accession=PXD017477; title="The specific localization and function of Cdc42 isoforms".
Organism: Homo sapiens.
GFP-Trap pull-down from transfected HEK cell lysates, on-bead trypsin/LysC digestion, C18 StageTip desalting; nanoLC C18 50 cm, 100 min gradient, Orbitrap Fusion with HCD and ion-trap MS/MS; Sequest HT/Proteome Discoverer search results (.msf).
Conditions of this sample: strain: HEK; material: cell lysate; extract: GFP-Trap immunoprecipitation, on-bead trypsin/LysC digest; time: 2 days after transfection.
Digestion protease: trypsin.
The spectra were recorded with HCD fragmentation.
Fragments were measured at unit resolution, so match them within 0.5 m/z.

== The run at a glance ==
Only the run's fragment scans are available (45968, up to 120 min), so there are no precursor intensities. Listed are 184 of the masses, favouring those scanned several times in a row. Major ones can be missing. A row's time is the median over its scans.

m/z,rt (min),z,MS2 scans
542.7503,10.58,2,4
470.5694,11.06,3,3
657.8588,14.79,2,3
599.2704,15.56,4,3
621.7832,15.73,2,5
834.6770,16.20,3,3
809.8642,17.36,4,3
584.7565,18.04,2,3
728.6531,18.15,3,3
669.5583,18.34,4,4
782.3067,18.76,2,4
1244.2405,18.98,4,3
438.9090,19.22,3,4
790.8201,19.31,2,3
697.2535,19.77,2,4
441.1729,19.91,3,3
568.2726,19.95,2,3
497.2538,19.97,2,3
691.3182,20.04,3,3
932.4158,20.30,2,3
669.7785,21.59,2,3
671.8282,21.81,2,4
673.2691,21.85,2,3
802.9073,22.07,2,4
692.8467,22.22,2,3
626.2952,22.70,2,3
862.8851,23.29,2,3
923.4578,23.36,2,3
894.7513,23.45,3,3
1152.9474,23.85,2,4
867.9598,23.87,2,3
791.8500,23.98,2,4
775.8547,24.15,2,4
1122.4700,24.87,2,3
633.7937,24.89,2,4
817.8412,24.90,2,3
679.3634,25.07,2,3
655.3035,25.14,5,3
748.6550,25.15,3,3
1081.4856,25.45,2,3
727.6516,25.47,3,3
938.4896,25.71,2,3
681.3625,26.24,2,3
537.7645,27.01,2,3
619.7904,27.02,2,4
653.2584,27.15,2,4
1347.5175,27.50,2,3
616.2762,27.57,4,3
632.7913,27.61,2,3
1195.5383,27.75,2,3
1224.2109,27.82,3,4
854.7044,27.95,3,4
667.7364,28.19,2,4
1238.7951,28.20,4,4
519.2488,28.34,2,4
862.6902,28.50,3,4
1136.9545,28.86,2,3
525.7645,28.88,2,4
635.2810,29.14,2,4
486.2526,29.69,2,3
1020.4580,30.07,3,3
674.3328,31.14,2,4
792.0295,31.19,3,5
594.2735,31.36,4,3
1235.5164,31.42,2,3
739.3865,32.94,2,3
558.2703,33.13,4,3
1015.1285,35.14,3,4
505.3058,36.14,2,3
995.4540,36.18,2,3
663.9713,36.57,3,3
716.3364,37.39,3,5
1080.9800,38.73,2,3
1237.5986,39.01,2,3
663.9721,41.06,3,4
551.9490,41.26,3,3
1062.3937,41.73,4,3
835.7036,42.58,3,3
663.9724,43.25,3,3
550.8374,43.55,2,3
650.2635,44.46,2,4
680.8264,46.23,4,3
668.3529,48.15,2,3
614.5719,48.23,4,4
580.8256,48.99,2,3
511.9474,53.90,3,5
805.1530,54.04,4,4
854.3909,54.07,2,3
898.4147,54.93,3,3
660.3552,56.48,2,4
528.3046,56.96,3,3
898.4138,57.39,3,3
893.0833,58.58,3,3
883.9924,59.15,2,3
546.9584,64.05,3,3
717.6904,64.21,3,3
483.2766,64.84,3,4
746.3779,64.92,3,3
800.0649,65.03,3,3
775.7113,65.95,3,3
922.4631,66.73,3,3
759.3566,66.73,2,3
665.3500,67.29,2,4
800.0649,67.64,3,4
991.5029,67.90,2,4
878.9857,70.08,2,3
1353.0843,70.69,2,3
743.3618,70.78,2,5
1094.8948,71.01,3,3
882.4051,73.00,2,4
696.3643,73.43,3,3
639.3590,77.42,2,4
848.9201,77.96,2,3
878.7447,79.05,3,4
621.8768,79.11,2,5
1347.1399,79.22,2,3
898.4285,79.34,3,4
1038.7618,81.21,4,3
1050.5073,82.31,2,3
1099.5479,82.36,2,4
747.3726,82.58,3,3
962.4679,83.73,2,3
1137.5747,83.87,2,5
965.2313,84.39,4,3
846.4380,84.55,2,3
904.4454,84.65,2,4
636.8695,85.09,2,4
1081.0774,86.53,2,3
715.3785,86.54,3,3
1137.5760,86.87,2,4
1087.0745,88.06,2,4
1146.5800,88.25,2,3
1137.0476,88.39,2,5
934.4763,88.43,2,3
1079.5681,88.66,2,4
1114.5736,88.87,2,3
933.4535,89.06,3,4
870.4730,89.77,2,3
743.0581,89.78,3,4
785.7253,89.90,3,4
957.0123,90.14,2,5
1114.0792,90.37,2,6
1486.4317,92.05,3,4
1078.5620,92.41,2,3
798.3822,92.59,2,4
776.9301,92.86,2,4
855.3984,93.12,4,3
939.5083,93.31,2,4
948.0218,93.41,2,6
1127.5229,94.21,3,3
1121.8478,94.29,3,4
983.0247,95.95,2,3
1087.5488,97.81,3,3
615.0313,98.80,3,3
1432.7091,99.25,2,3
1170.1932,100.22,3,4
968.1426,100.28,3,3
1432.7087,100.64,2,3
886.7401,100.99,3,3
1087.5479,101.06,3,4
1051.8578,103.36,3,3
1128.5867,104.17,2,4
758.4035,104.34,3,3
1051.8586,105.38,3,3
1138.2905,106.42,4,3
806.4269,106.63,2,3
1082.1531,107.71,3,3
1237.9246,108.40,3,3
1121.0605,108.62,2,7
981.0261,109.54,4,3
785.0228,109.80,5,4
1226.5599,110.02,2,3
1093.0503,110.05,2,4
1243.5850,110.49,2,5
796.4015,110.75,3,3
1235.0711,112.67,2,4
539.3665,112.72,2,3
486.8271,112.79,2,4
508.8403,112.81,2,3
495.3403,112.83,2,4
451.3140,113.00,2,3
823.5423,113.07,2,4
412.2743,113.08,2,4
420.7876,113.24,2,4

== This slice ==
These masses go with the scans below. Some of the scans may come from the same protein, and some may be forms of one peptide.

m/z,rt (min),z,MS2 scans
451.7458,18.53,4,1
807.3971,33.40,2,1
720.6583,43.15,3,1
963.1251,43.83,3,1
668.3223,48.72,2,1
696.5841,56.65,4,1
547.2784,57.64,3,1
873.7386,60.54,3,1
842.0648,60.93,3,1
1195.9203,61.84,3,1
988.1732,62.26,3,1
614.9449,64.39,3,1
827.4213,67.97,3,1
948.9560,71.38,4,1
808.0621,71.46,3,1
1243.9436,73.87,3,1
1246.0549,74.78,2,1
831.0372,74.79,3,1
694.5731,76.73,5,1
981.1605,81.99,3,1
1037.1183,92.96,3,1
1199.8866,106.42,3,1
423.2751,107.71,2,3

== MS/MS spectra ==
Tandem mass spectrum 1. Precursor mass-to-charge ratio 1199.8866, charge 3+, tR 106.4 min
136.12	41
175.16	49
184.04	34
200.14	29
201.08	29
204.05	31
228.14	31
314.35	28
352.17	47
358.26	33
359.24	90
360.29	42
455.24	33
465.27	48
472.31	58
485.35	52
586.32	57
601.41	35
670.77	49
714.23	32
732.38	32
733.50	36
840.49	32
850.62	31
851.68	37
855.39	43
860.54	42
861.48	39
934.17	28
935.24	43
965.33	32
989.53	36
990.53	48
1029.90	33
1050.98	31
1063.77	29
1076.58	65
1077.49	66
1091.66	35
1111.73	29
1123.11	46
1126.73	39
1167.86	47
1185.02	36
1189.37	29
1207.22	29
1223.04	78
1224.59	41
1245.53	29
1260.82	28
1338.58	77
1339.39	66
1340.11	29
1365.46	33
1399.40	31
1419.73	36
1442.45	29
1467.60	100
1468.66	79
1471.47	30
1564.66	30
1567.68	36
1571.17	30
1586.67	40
Marked peaks:
* 175.16 = y1
* 359.24 = y3
* 472.31 = y4
* 601.41 = y5
* 732.38 = y6
* 860.54 = y7
* 989.53 = y8
* 1076.58 = y9
* 1338.58 = y11
* 1467.60 = y12
* 1567.68 = y28²⁺
* 352.17 = b3
* 465.27 = b4
* 855.39 = b8
* 934.17 = b18-H2O²⁺
* 1339.39 = y11 13C
* 1468.66 = y12 13C
Potential peptides:
1) THLLTSDSQGGNQMLDEGFVEDFSEQMEIAIR	fairly confident
Protein: Midasin (MDN1, Q9NU22)

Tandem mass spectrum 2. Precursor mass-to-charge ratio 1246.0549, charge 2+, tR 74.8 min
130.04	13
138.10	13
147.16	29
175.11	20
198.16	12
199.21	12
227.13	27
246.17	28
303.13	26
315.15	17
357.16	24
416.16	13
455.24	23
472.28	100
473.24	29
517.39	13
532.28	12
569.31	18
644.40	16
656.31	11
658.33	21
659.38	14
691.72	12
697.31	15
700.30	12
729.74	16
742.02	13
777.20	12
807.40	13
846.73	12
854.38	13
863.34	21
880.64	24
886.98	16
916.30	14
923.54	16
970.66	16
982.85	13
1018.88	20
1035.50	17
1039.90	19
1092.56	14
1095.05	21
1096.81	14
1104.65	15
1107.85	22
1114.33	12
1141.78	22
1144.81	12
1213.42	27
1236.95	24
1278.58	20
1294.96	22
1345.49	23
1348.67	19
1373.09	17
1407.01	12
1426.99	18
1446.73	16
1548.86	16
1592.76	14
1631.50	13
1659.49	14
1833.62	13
Marked peaks:
* 147.16 = y1
* 246.17 = y2
* 472.28 = y4
* 658.33 = y6
* 916.30 = y8
* 1095.05 = y21²⁺
* 303.13 = b2
* 416.16 = b3
* 473.24 = b4
* 1446.73 = b14
* 130.04 = y1-NH3
* 357.16 = y3-H2O
* 532.28 = a5
* 455.24 = b4-H2O or y4-NH3
* 1236.95 = precursor-H2O²⁺
Potential peptides:
1) [+42.0106]-MELGSCLEGGREAAEEEGEPEVK	fairly confident
Protein: Tyrosyl-DNA phosphodiesterase 2 (TDP2, O95551)

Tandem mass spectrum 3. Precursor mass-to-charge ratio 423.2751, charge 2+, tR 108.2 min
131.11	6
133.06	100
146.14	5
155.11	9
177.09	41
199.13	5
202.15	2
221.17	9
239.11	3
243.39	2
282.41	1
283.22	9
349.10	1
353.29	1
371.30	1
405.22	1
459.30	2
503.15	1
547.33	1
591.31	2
Marked peaks: no assignments
Potential peptides: no peptide assigned

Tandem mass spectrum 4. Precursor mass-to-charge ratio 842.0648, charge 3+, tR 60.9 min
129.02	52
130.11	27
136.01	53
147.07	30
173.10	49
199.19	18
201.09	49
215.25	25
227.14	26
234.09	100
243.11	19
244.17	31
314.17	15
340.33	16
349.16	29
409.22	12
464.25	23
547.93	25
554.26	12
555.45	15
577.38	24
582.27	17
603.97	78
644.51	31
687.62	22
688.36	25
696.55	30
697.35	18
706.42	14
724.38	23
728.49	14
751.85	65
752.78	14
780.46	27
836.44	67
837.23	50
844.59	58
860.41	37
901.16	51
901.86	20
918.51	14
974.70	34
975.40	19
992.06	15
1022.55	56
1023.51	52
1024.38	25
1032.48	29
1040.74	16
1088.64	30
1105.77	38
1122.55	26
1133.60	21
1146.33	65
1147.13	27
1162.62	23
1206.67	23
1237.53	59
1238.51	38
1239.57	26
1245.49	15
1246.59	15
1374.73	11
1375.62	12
Marked peaks:
* 147.07 = y1
* 234.09 = y2
* 349.16 = y3
* 464.25 = y4
* 577.38 = y5
* 724.38 = y6
* 1022.55 = y9
* 644.51 = y11²⁺
* 860.41 = b6
* 1122.55 = b8
* 1237.53 = b9
* 1374.73 = b10
* 780.46 = b12²⁺
* 844.59 = b13²⁺
* 901.16 = b14²⁺
* 974.70 = b15²⁺
* 1088.64 = b17²⁺
* 1146.33 = b18²⁺
* 706.42 = y6-H2O
* 687.62 = b10²⁺ or b16³⁺
* 751.85 = b11²⁺ or y13²⁺
* 836.44 = precursor-H2O³⁺
* 136.01 = imm(Y)
* 1238.51 = b9 13C
Potential peptides:
1) TREYFYYVDHQGQLFLDDSK	confident
Protein: UPF0598 protein C8orf82 (C8orf82, Q6P1X6)

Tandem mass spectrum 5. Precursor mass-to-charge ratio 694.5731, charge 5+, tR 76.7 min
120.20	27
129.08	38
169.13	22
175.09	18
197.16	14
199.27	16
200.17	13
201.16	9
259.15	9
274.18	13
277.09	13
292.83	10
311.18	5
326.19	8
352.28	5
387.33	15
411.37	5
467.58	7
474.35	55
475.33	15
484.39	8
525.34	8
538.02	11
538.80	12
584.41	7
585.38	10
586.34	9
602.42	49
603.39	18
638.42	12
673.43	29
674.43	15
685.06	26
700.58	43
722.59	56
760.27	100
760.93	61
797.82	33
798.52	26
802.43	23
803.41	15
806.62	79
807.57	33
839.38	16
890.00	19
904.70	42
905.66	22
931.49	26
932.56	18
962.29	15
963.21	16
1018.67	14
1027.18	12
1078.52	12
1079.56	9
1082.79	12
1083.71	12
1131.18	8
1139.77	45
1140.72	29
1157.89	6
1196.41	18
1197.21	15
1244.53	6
Marked peaks:
* 175.09 = y1
* 274.18 = y2
* 387.33 = y3
* 474.35 = y4
* 602.42 = y5
* 673.43 = y6
* 802.43 = y7
* 931.49 = y8
* 1078.52 = y9
* 484.39 = b4
* 962.29 = b16²⁺
* 1018.67 = b17²⁺
* 1082.79 = b18²⁺
* 1139.77 = b19²⁺
* 760.27 = b19³⁺
* 1196.41 = b20²⁺
* 797.82 = b20³⁺
* 890.00 = b22³⁺
* 584.41 = y5-H2O
* 585.38 = y5-NH3
* 199.27 = a2
* 120.20 = imm(F)
* 475.33 = y4 13C
* 603.39 = y5 13C
* 674.43 = y6 13C
* 803.41 = y7 13C
* 932.56 = y8 13C
* 1079.56 = y9 13C
Potential peptides:
1) LLKELEQNANHPHRIEIQNIFEEAQSLVR	confident
Protein: BAG family molecular chaperone regulator 5 (BAG5, Q9UL15)

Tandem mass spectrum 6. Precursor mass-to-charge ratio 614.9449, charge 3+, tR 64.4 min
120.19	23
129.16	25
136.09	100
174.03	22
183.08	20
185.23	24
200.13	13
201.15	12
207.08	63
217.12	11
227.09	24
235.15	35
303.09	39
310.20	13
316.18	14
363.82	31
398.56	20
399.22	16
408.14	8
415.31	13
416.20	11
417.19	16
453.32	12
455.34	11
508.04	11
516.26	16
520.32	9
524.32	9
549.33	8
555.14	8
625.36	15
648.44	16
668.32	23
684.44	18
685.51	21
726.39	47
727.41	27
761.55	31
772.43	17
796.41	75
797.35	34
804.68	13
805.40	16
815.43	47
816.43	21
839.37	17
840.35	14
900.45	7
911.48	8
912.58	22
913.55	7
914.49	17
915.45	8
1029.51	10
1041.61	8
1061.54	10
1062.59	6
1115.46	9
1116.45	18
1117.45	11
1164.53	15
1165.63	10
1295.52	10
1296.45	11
Marked peaks:
* 310.20 = y2
* 668.32 = y5
* 815.43 = y6
* 914.49 = y7
* 1061.54 = y8
* 1164.53 = y9
* 1295.52 = y10
* 648.44 = y10²⁺
* 761.55 = y12²⁺
* 508.04 = y12³⁺
* 235.15 = b2
* 129.16 = y1-H2O
* 217.12 = b2-H2O
* 207.08 = a2
* 120.19 = imm(F)
* 136.09 = imm(Y)
* 816.43 = y6 13C
* 915.45 = y7 13C
* 1062.59 = y8 13C
* 1165.63 = y9 13C
Potential peptides:
1) YASPEMCFVFSDRYK	fairly confident
Protein: Adenylosuccinate lyase (ADSL, P30566)

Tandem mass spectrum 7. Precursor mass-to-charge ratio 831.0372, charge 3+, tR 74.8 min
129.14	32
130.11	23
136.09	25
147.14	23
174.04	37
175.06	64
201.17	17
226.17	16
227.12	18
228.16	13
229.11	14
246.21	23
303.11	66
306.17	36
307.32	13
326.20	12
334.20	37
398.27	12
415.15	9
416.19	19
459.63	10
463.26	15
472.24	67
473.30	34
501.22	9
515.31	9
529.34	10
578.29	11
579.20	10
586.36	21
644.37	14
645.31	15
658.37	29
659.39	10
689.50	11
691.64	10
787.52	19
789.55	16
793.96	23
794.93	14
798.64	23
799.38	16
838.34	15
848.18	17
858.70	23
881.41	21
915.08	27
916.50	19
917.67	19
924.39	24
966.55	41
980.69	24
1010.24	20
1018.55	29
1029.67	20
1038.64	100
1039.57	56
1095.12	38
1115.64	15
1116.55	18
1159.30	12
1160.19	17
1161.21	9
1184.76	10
Same neutral mass as scan 2, at another charge and at about the same time. Recurring here: that scan's b2, b3, y1, y2, y4, y6, y8 and y21²⁺.
Marked peaks:
* 147.14 = y1
* 246.21 = y2
* 472.24 = y4
* 658.37 = y6
* 787.52 = y7
* 916.50 = y8
* 1116.55 = y10
* 793.96 = y15²⁺
* 858.70 = y16²⁺
* 915.08 = y17²⁺
* 966.55 = y18²⁺
* 1038.64 = y20²⁺
* 1095.12 = y21²⁺
* 174.04 = b1
* 303.11 = b2
* 416.19 = b3
* 129.14 = y1-H2O
* 1029.67 = y20-H2O²⁺
* 398.27 = b3-H2O
* 1010.24 = y19²⁺ or b19²⁺
* 659.39 = y6 13C
Potential peptides:
1) [+42.0106]-MELGSCLEGGREAAEEEGEPEVK	fairly confident
Protein: Tyrosyl-DNA phosphodiesterase 2 (TDP2, O95551)

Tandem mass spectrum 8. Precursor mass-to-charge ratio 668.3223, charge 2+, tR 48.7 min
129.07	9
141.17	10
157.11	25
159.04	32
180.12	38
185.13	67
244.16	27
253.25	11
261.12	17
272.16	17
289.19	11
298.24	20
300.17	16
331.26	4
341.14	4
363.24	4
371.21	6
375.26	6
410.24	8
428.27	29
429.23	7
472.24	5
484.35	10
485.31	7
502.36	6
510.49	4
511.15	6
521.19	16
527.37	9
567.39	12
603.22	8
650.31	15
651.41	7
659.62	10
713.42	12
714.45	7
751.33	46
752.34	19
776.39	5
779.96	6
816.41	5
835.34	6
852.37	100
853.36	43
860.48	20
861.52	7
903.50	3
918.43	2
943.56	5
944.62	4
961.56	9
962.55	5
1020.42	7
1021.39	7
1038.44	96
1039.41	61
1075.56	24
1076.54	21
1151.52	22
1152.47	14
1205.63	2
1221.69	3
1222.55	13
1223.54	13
Marked peaks:
* 289.19 = y2
* 521.19 = y4
* 650.31 = y5
* 751.33 = y6
* 852.37 = y7
* 1038.44 = y8
* 1151.52 = y9
* 1222.55 = y10
* 185.13 = b2
* 298.24 = b3
* 484.35 = b4
* 918.43 = b8
* 272.16 = y2-NH3
* 835.34 = y7-NH3
* 1020.42 = y8-H2O
* 1205.63 = y10-NH3
* 157.11 = a2 or y1-H2O
* 567.39 = b5-H2O or y9-H2O²⁺
* 659.62 = precursor-H2O²⁺
* 159.04 = imm(W)
* 651.41 = y5 13C
* 752.34 = y6 13C
* 853.36 = y7 13C
* 1039.41 = y8 13C
* 1152.47 = y9 13C
* 1223.54 = y10 13C
Potential peptides:
1) IAIWTTECENR	fairly confident
Protein: Eukaryotic translation initiation factor 4E (EIF4E, P06730)

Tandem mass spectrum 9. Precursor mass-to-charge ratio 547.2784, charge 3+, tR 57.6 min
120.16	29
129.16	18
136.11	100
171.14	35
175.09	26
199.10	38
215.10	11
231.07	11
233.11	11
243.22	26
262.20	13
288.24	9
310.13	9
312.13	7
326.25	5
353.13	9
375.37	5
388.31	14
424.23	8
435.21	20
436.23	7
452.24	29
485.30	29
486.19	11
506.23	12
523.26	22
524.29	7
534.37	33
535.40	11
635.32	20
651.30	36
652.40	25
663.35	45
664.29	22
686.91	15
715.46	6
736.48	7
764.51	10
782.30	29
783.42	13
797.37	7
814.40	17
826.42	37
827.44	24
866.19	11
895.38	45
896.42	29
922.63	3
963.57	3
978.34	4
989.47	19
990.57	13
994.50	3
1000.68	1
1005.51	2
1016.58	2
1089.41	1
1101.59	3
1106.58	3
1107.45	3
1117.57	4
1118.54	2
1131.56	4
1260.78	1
Marked peaks:
* 175.09 = y1
* 288.24 = y2
* 435.21 = y3
* 534.37 = y4
* 663.35 = y5
* 826.42 = y6
* 989.47 = y7
* 1117.57 = y8
* 353.13 = b3
* 452.24 = b4
* 523.26 = b5
* 262.20 = b5²⁺
* 651.30 = b6
* 326.25 = b6²⁺
* 814.40 = b7
* 1106.58 = b9
* 635.32 = y10-H2O²⁺
* 506.23 = b5-NH3
* 797.37 = b7-NH3
* 1089.41 = b9-NH3
* 424.23 = a4
* 120.16 = imm(F)
* 136.11 = imm(Y)
* 436.23 = y3 13C
* 524.29 = b5 13C
* 535.40 = y4 13C
* 664.29 = y5 13C
* 827.44 = y6 13C
* 990.57 = y7 13C
* 1107.45 = b9 13C
* 1118.54 = y8 13C
Potential peptides:
1) HSQVAQYYEVFLR	confident
Protein: tRNA (uracil-5-)-methyltransferase homolog B (TRMT2B, Q96GJ1)

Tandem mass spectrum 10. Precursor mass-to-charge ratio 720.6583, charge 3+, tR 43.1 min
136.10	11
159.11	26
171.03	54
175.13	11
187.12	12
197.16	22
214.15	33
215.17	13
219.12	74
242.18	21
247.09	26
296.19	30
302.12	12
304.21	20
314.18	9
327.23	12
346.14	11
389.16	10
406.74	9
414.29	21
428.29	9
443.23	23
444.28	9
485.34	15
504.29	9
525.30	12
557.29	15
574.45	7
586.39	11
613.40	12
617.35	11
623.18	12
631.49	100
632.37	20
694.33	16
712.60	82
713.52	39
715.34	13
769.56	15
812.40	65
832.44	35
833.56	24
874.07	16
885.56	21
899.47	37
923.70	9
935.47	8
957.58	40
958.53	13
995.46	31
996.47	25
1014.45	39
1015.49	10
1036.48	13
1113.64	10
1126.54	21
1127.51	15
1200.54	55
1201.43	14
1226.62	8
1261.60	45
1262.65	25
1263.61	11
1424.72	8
Marked peaks:
* 175.13 = y1
* 346.14 = y3
* 443.23 = y4
* 557.29 = y5
* 694.33 = y6
* 935.47 = y8
* 1036.48 = y9
* 389.16 = y10³⁺
* 1261.60 = y11
* 631.49 = y11²⁺
* 1424.72 = y12
* 712.60 = y12²⁺
* 769.56 = y13²⁺
* 885.56 = y15²⁺
* 957.58 = y17²⁺
* 247.09 = b2
* 304.21 = b3
* 623.18 = b6
* 899.47 = b8
* 613.40 = b11²⁺
* 214.15 = y2-H2O
* 219.12 = a2
* 136.10 = imm(Y)
* 444.28 = y4 13C
* 1262.65 = y11 13C
Potential peptides:
1) DMGSCEIYPQTIQHNPNGR	fairly confident
Protein: Coatomer subunit beta' (COPB2, P35606)

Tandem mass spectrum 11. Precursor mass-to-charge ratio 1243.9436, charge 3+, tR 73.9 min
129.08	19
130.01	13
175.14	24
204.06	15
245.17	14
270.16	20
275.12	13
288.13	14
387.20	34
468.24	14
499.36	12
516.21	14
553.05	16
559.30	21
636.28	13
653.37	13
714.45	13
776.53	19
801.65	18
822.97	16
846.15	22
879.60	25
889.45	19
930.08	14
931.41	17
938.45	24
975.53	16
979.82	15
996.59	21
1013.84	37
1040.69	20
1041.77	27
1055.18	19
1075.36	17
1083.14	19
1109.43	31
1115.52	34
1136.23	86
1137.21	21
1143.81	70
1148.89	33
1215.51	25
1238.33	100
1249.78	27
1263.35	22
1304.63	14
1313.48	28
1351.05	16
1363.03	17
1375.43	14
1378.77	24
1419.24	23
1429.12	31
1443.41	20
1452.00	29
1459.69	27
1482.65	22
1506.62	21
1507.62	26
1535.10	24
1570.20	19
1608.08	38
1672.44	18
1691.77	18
Marked peaks:
* 175.14 = y1
* 931.41 = y8
* 1459.69 = y14
* 1013.84 = y19²⁺
* 1143.81 = y21²⁺
* 1249.78 = y23²⁺
* 1506.62 = y27²⁺
* 1672.44 = y30²⁺
* 1115.52 = y30³⁺
* 288.13 = b3
* 387.20 = b4
* 975.53 = b9
* 553.05 = b10²⁺
* 979.82 = b17²⁺
* 653.37 = b17³⁺
* 1136.23 = b20²⁺
* 1304.63 = y24-H2O²⁺
* 270.16 = b3-H2O
* 1215.51 = b11-NH3
* 516.21 = b5 or y4
* 1608.08 = y29²⁺ or b30²⁺
Potential peptides:
1) SSLVESDKEEQPDFLPRPTDGAASELSSIQNLNR	fairly confident
Protein: Midasin (MDN1, Q9NU22)

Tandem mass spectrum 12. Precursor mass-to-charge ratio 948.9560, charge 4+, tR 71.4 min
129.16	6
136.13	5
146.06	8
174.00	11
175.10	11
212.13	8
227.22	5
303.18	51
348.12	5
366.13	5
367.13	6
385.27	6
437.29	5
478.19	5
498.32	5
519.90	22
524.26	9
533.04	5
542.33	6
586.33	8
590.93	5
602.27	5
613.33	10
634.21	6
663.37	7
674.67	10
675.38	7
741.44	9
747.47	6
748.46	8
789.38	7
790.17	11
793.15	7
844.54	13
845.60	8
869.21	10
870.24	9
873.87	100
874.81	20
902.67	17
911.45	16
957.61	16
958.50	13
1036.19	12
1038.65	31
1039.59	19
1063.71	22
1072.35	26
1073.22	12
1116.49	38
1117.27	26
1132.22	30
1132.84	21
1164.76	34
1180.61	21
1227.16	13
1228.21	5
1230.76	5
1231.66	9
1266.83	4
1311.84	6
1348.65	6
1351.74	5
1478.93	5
Marked peaks:
* 175.10 = y1
* 303.18 = y2
* 602.27 = y5
* 1038.65 = y10
* 519.90 = y10²⁺
* 789.38 = y16²⁺
* 902.67 = y18²⁺
* 1072.35 = y21²⁺
* 793.15 = y23³⁺
* 1036.19 = y29³⁺
* 1132.22 = y32³⁺
* 174.00 = b1
* 146.06 = a1
* 1180.61 = y23-NH3²⁺ or y23-H2O²⁺
* 1039.59 = y10 13C
Potential peptides:
1) [+42.0106]-MEPPSCIQDEPFPHPLEPEPGVSAQPGPGKPSDKR	fairly confident
Protein: TBC1 domain family member 4 (TBC1D4, O60343)

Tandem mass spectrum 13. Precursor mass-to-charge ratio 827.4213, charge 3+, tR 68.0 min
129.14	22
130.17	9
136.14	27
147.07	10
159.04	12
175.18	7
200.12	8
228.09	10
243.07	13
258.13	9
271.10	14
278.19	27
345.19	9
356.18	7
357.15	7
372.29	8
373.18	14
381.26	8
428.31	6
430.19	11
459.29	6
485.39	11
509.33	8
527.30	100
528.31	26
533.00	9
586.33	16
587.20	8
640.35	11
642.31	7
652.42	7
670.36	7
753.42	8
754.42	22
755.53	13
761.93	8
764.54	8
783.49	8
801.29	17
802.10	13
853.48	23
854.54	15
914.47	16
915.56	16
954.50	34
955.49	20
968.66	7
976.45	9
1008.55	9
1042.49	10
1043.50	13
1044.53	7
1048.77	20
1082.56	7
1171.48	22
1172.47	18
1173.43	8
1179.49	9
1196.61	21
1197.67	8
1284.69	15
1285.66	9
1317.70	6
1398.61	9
Marked peaks:
* 147.07 = y1
* 373.18 = y3
* 430.19 = y4
* 527.30 = y5
* 640.35 = y6
* 754.42 = y7
* 853.48 = y8
* 954.50 = y9
* 1082.56 = y10
* 1196.61 = y11
* 278.19 = b2
* 801.29 = b7
* 914.47 = b8
* 1042.49 = b9
* 1171.48 = b10
* 586.33 = b10²⁺
* 1284.69 = b11
* 1398.61 = b12
* 129.14 = y1-H2O
* 258.13 = y2-H2O
* 356.18 = y3-NH3
* 509.33 = y5-H2O
* 783.49 = b7-H2O
* 968.66 = b17-H2O²⁺
* 136.14 = imm(Y)
* 528.31 = y5 13C
* 755.53 = y7 13C
* 854.54 = y8 13C
* 955.49 = y9 13C
* 1172.47 = b10 13C
* 1197.67 = y11 13C
* 1285.66 = b11 13C
Potential peptides:
1) YNISDHAIQELNQTVNIPGPEK	confident
Protein: Protein PRR14L (PRR14L, Q5THK1)

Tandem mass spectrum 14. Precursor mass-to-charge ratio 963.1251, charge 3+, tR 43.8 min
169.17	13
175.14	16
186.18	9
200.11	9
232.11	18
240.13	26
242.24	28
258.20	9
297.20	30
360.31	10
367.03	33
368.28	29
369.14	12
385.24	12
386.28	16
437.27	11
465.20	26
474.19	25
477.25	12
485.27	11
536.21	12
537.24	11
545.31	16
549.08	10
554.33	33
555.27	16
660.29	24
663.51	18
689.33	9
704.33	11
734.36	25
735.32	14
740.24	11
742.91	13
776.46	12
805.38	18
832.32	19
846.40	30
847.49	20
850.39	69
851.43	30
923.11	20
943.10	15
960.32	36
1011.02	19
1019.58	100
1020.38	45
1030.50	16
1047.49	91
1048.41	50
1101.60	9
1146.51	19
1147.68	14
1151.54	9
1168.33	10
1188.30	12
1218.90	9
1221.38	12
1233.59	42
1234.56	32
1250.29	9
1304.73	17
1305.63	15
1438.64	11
Marked peaks:
* 175.14 = y1
* 232.11 = y2
* 360.31 = y4
* 474.19 = y6
* 545.31 = y7
* 660.29 = y8
* 846.40 = y10
* 960.32 = y11
* 1047.49 = y12
* 1146.51 = y13
* 1233.59 = y14
* 1304.73 = y15
* 1019.58 = y23²⁺
* 258.20 = b3
* 386.28 = b4
* 554.33 = b6
* 850.39 = b9
* 1101.60 = b12
* 240.13 = b3-H2O
* 465.20 = b5-H2O
* 536.21 = b6-H2O
* 704.33 = b8-H2O
* 555.27 = b6 13C
* 847.49 = y10 13C
* 851.43 = b9 13C
* 1048.41 = y12 13C
* 1147.68 = y13 13C
* 1234.56 = y14 13C
* 1305.63 = y15 13C
Potential peptides:
1) GSLQPAPAQPPGDPAAQASVSNGEDAGGGAGR	confident
Protein: Ubiquitin domain-containing protein UBFD1 (UBFD1, O14562)

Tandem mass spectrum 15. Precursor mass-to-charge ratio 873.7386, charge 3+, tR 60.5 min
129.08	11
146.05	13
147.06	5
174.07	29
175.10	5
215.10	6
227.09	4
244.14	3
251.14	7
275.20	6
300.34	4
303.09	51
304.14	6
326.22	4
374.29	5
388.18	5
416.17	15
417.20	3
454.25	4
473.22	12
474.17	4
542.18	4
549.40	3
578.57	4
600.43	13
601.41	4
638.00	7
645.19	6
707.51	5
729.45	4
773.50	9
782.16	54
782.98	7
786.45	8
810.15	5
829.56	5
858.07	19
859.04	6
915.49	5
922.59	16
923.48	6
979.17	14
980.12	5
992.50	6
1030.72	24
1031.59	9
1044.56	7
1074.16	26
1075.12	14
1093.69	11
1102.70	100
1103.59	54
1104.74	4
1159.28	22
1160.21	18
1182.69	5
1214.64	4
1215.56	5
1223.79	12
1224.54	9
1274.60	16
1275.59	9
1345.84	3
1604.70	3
Compared with scan 2, the neutral mass is about 128.10 Da heavier. The peaks in common include scan 2's b2, b3 and b4. Shifted by that mass, divided by the ion's charge: scan 2's y2 to 374.29 (y3 here), y4 to 600.43 (y5 here), y6 to 786.45 (y7 here), y8 to 1044.56 (y9 here), y21²⁺ to 1159.28 (y22²⁺ here).
Marked peaks:
* 374.29 = y3
* 600.43 = y5
* 729.45 = y6
* 786.45 = y7
* 915.49 = y8
* 1044.56 = y9
* 829.56 = y15²⁺
* 858.07 = y16²⁺
* 922.59 = y17²⁺
* 979.17 = y18²⁺
* 1030.72 = y19²⁺
* 1074.16 = y20²⁺
* 1102.70 = y21²⁺
* 1159.28 = y22²⁺
* 1223.79 = y23²⁺
* 174.07 = b1
* 303.09 = b2
* 416.17 = b3
* 473.22 = b4
* 129.08 = y1-H2O
* 1093.69 = y21-H2O²⁺
* 1214.64 = y23-H2O²⁺
* 542.18 = b5-H2O
* 645.19 = b6-H2O
* 146.05 = a1
* 388.18 = a3
* 417.20 = b3 13C
* 474.17 = b4 13C
* 601.41 = y5 13C
Potential peptides:
1) [+42.0106]-MELGSCLEGGREAAEEEGEPEVKK	fairly confident
Protein: Tyrosyl-DNA phosphodiesterase 2 (TDP2, O95551)

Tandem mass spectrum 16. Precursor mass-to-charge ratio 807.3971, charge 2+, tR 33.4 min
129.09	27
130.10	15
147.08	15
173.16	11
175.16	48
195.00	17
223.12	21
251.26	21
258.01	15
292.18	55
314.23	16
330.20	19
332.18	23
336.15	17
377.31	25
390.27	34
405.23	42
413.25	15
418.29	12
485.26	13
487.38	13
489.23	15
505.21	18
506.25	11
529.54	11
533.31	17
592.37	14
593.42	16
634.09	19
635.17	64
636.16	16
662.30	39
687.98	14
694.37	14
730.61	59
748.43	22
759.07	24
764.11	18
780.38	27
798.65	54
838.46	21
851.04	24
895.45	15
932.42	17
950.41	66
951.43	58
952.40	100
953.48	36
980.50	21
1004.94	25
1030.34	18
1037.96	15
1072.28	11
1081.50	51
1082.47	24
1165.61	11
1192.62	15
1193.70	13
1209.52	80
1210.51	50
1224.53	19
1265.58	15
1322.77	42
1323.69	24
Marked peaks:
* 175.16 = y1
* 390.27 = y3
* 489.23 = y4
* 748.43 = y7
* 895.45 = y8
* 952.40 = y9
* 1081.50 = y10
* 1209.52 = y11
* 1322.77 = y12
* 730.61 = y13²⁺
* 759.07 = y14²⁺
* 292.18 = b3
* 405.23 = b4
* 533.31 = b5
* 662.30 = b6
* 1224.53 = b12
* 377.31 = a4
* 838.46 = a8
* 798.65 = precursor-H2O²⁺
* 953.48 = y9 13C
* 1082.47 = y10 13C
* 1210.51 = y11 13C
* 1323.69 = y12 13C
Potential peptides:
1) PGHLQEGFGCVVTNR	fairly confident
Protein: SERPINE1 mRNA-binding protein 1 (SERBP1, Q8NC51)

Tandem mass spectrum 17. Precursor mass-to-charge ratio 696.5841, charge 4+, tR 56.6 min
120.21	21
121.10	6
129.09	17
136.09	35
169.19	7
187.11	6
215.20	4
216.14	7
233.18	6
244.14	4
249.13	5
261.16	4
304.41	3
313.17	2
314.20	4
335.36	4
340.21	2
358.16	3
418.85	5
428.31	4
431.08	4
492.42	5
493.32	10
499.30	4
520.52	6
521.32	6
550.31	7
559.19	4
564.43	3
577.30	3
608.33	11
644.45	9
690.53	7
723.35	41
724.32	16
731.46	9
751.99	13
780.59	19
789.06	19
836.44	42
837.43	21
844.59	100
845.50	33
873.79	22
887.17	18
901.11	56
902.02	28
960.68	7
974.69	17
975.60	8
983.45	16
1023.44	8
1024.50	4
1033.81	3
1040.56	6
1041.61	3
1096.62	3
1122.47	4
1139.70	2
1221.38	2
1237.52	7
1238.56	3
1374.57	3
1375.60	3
Relative to scan 4, this peptide measures about 259.13 Da heavier. Shared peaks include that scan's b8, b9, b10, b12²⁺, b13²⁺, b14²⁺ and b15²⁺. Shifted by that mass: that scan's y2 to 493.32 (y4 here), y3 to 608.33 (y5 here), y4 to 723.35 (y6 here), y5 to 836.44 (y7 here), y6 to 983.45 (y8 here).
Marked peaks:
* 493.32 = y4
* 608.33 = y5
* 723.35 = y6
* 836.44 = y7
* 418.85 = y7²⁺
* 983.45 = y8
* 492.42 = y8²⁺
* 1096.62 = y9
* 550.31 = b4
* 1023.44 = b7
* 1122.47 = b8
* 1237.52 = b9
* 1374.57 = b10
* 751.99 = b11²⁺
* 780.59 = b12²⁺
* 844.59 = b13²⁺
* 901.11 = b14²⁺
* 974.69 = b15²⁺
* 129.09 = y1-H2O
* 261.16 = y2-NH3
* 120.21 = imm(F)
* 136.09 = imm(Y)
* 724.32 = y6 13C
* 837.43 = y7 13C
* 1024.50 = b7 13C
* 1238.56 = b9 13C
* 1375.60 = b10 13C
Potential peptides:
1) TREYFYYVDHQGQLFLDDSKMK	confident
Protein: UPF0598 protein C8orf82 (C8orf82, Q6P1X6)

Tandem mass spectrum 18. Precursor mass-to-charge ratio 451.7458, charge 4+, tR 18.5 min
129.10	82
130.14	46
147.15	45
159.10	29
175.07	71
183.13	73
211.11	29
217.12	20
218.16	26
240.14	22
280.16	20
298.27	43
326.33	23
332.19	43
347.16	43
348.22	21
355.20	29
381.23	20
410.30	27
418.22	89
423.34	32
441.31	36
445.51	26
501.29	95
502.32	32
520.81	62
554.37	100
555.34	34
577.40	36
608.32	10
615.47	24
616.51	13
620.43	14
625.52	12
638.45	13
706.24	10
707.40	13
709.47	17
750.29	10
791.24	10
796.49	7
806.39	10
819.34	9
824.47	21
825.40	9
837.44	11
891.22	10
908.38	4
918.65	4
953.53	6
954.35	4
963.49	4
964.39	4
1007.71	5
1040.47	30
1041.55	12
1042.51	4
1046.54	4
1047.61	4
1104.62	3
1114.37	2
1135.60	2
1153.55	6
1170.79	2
Marked peaks:
* 147.15 = y1
* 218.16 = y2
* 159.10 = y3²⁺
* 501.29 = y5
* 638.45 = y6
* 709.47 = y7
* 355.20 = y7²⁺
* 824.47 = y8
* 953.53 = y9
* 1040.47 = y10
* 520.81 = y10²⁺
* 1153.55 = y11
* 577.40 = y11²⁺
* 441.31 = b4
* 554.37 = b5
* 620.43 = y6-H2O
* 806.39 = y8-H2O
* 1135.60 = y11-H2O
* 240.14 = b2-NH3
* 963.49 = b9-NH3
* 129.10 = y1-H2O or b2²⁺
* 326.33 = b6²⁺ or a3
* 502.32 = y5 13C
* 555.34 = b5 13C
* 825.40 = y8 13C
* 954.35 = y9 13C
* 1041.55 = y10 13C
Potential peptides:
1) KQPSLPLSEDAHPSVAK	confident
Protein: BAG family molecular chaperone regulator 5 (BAG5, Q9UL15)

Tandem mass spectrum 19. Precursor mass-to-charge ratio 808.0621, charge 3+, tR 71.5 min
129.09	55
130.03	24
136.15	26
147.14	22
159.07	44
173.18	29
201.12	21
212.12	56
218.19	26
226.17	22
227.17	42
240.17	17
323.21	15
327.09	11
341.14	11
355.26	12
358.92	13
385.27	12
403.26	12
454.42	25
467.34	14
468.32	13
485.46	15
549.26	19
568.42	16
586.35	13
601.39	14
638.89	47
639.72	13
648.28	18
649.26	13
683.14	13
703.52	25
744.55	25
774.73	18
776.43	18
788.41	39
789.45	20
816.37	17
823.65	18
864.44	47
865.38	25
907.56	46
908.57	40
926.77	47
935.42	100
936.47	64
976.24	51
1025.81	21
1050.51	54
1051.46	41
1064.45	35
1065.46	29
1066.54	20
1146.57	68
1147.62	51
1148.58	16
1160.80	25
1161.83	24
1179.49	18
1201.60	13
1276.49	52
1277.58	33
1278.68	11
Marked peaks:
* 147.14 = y1
* 218.19 = y2
* 549.26 = y5
* 648.28 = y6
* 864.44 = y8
* 1050.51 = y9
* 1179.49 = y10
* 1276.49 = y11
* 638.89 = y11²⁺
* 744.55 = y13²⁺
* 568.42 = b5
* 788.41 = b7
* 935.42 = b8
* 1146.57 = b10
* 823.65 = b14²⁺
* 129.09 = y1-H2O
* 201.12 = y2-NH3
* 355.26 = a3
* 136.15 = imm(Y)
* 159.07 = imm(W)
* 789.45 = b7 13C
* 865.38 = y8 13C
* 936.47 = b8 13C
* 1051.46 = y9 13C
* 1147.62 = b10 13C
* 1277.58 = y11 13C
Potential peptides:
1) IRLGQYGFPNPEWSEVSEDAK	confident
Protein: MAP kinase-activated protein kinase 3 (MAPKAPK3, Q16644)

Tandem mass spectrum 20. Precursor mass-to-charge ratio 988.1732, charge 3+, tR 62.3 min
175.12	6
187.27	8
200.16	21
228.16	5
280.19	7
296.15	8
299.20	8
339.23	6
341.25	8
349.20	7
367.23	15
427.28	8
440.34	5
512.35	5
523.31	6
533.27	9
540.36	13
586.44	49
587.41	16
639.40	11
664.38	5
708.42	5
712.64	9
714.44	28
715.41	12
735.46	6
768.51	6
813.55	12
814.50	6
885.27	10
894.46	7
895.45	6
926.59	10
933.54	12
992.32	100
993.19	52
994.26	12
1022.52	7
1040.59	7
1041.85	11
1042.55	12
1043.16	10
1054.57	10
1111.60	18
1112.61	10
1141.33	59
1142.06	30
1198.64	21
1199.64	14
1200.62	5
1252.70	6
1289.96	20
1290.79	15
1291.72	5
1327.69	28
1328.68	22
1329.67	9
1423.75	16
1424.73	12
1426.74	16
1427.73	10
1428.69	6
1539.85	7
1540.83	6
Marked peaks:
* 175.12 = y1
* 339.23 = y6²⁺
* 1327.69 = y12
* 664.38 = y12²⁺
* 813.55 = y15²⁺
* 1423.75 = b12
* 296.15 = b3-H2O
* 712.64 = b12²⁺ or b6
* 1328.68 = y12 13C
Potential peptides:
1) IAERIEQRILNSNPVM[+15.9949]EAFGNACTLR as its M+1 isotope	tentative
Protein: Unconventional myosin-XIX (MYO19, Q96H55), if the peptide is right

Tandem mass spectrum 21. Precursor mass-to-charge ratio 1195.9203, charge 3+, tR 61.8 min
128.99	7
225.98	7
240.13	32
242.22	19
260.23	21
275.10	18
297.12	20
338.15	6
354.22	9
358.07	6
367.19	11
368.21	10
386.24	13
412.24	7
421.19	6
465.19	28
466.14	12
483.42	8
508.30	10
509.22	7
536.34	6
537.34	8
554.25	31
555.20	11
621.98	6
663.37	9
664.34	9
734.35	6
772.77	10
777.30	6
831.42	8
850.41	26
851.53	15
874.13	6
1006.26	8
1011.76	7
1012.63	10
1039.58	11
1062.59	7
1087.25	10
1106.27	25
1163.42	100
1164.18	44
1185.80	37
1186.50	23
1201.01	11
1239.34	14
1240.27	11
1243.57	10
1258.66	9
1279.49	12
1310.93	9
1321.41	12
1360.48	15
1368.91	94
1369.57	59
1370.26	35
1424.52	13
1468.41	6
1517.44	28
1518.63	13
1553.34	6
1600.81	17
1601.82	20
Marked peaks:
* 260.23 = y2
* 621.98 = y13²⁺
* 772.77 = y16²⁺
* 1185.80 = y25²⁺
* 1243.57 = y26²⁺
* 1368.91 = y29²⁺
* 1468.41 = y31²⁺
* 1011.76 = y32³⁺
* 1600.81 = y34²⁺
* 386.24 = b4
* 483.42 = b5
* 554.25 = b6
* 850.41 = b9
* 128.99 = y1-H2O
* 1039.58 = y10-H2O
* 240.13 = b3-H2O
* 536.34 = b6-H2O
* 537.34 = b6-NH3
* 1106.27 = b24-H2O²⁺
* 1163.42 = b25-H2O²⁺
* 242.22 = y2-H2O or b5²⁺
* 465.19 = b5-H2O or y8²⁺
* 555.20 = b6 13C
* 851.53 = b9 13C
Potential peptides:
1) GSLQPAPAQPPGDPAAQASVSN[Deamidated]GEDAGGGAGRELVDLK	doubtful
Protein: Ubiquitin domain-containing protein UBFD1 (UBFD1, O14562), if the peptide is right

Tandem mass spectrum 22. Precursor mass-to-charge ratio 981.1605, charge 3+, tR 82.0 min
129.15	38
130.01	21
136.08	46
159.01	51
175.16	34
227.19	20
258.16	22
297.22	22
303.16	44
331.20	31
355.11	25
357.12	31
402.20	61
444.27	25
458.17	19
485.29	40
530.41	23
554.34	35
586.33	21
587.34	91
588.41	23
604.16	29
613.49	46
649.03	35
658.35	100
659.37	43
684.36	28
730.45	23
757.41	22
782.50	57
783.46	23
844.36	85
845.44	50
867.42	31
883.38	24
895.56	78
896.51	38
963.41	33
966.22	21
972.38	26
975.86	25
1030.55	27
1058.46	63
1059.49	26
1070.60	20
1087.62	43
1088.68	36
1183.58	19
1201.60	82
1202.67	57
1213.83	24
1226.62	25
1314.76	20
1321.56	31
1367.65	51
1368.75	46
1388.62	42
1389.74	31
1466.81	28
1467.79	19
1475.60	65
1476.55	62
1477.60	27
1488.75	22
Marked peaks:
* 175.16 = y1
* 303.16 = y2
* 402.20 = y3
* 530.41 = y4
* 587.34 = y5
* 658.35 = y6
* 844.36 = y7
* 1030.55 = y8
* 1087.62 = y9
* 1388.62 = y12
* 1475.60 = y13
* 554.34 = b5
* 782.50 = b7
* 895.56 = b8
* 613.49 = b11²⁺
* 649.03 = b12²⁺
* 1367.65 = b13
* 684.36 = b13²⁺
* 1466.81 = b14
* 129.15 = a1
* 159.01 = imm(W)
* 588.41 = y5 13C
* 659.37 = y6 13C
* 783.46 = b7 13C
* 845.44 = y7 13C
* 896.51 = b8 13C
* 1088.68 = y9 13C
* 1368.75 = b13 13C
* 1389.74 = y12 13C
* 1467.79 = b14 13C
* 1476.55 = y13 13C
Potential peptides:
1) RGQLVEVLSQDAAVSGDEGWWAGQVQR	confident
Protein: Mitogen-activated protein kinase kinase kinase 21 (MAP3K21, Q5TCX8)

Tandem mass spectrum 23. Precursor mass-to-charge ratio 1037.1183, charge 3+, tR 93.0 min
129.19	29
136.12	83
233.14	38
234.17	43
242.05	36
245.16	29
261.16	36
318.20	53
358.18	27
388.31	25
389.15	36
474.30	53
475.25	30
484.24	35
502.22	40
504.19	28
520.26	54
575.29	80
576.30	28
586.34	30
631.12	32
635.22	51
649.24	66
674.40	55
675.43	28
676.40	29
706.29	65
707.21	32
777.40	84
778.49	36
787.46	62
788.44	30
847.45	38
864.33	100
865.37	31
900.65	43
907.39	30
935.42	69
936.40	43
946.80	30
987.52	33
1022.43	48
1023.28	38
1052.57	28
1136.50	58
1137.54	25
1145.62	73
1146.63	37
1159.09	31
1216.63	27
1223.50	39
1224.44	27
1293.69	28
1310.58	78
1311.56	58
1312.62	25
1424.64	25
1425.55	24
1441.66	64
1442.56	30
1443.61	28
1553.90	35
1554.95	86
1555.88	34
Marked peaks:
* 234.17 = y2
* 520.26 = y5
* 635.22 = y6
* 318.20 = y6²⁺
* 706.29 = y7
* 777.40 = y8
* 864.33 = y9
* 935.42 = y10
* 1022.43 = y11
* 1136.50 = y12
* 1223.50 = y13
* 1310.58 = y14
* 1441.66 = y15
* 389.15 = b4
* 502.22 = b5
* 649.24 = b6
* 900.65 = b17²⁺
* 987.52 = b19²⁺
* 129.19 = y1-H2O
* 1424.64 = y15-NH3
* 242.05 = b3-H2O
* 484.24 = b5-H2O
* 707.21 = y7 13C
* 865.37 = y9 13C
* 936.40 = y10 13C
* 1023.28 = y11 13C
* 1137.54 = y12 13C
* 1224.44 = y13 13C
* 1442.56 = y15 13C
Potential peptides:
1) GSDELFSTCVTNGPFIMSSNSASAAN[+0.9840]GNDSK	fairly confident
Protein: Polypyrimidine tract-binding protein 1 (PTBP1, P26599)

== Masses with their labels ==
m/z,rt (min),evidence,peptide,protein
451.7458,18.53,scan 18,KQPSLPLSEDAHPSVAK,BAG5
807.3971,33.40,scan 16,PGHLQEGFGCVVTNR,SERBP1
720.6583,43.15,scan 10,DMGSCEIYPQTIQHNPNGR,COPB2
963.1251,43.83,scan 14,GSLQPAPAQPPGDPAAQASVSNGEDAGGGAGR,UBFD1
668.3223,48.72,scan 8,IAIWTTECENR,EIF4E
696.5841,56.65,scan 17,TREYFYYVDHQGQLFLDDSKMK,C8orf82
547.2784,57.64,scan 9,HSQVAQYYEVFLR,TRMT2B
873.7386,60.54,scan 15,[+42.0106]-MELGSCLEGGREAAEEEGEPEVKK,TDP2
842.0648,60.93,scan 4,TREYFYYVDHQGQLFLDDSK,C8orf82
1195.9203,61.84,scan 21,GSLQPAPAQPPGDPAAQASVSN[Deamidated]GEDAGGGAGRELVDLK (only a guess),"UBFD1, if the peptide is right"
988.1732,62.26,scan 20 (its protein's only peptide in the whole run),IAERIEQRILNSNPVM[+15.9949]EAFGNACTLR as its M+1 isotope (only a guess),"MYO19, if the peptide is right (rests on one peptide)"
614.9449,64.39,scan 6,YASPEMCFVFSDRYK,ADSL
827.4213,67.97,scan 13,YNISDHAIQELNQTVNIPGPEK,PRR14L
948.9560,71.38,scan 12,[+42.0106]-MEPPSCIQDEPFPHPLEPEPGVSAQPGPGKPSDKR,TBC1D4
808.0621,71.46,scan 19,IRLGQYGFPNPEWSEVSEDAK,MAPKAPK3
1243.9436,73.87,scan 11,SSLVESDKEEQPDFLPRPTDGAASELSSIQNLNR,MDN1
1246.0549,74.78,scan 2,[+42.0106]-MELGSCLEGGREAAEEEGEPEVK,TDP2
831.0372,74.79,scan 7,[+42.0106]-MELGSCLEGGREAAEEEGEPEVK,TDP2
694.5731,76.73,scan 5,LLKELEQNANHPHRIEIQNIFEEAQSLVR,BAG5
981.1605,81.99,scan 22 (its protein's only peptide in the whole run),RGQLVEVLSQDAAVSGDEGWWAGQVQR,MAP3K21 (rests on one peptide)
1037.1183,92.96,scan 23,GSDELFSTCVTNGPFIMSSNSASAAN[+0.9840]GNDSK,PTBP1
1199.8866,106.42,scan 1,THLLTSDSQGGNQMLDEGFVEDFSEQMEIAIR,MDN1
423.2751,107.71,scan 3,unknown,-

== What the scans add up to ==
- Scans 1 and 11: 2 peptides of Midasin (MDN1, Q9NU22). These scans cover residues 3987-4020 and 4482-4513 of its 5596 residues.
- Scans 2, 7 and 15: 2 peptides of Tyrosyl-DNA phosphodiesterase 2 (TDP2, O95551). These scans cover residues 1-24 of its 362 residues.
- Scans 4 and 17: 2 peptides of UPF0598 protein C8orf82 (C8orf82, Q6P1X6). These scans cover residues 40-61 of its 216 residues.
- Scans 5 and 18: 2 peptides of BAG family molecular chaperone regulator 5 (BAG5, Q9UL15). These scans cover residues 78-106 and 169-185 of its 447 residues.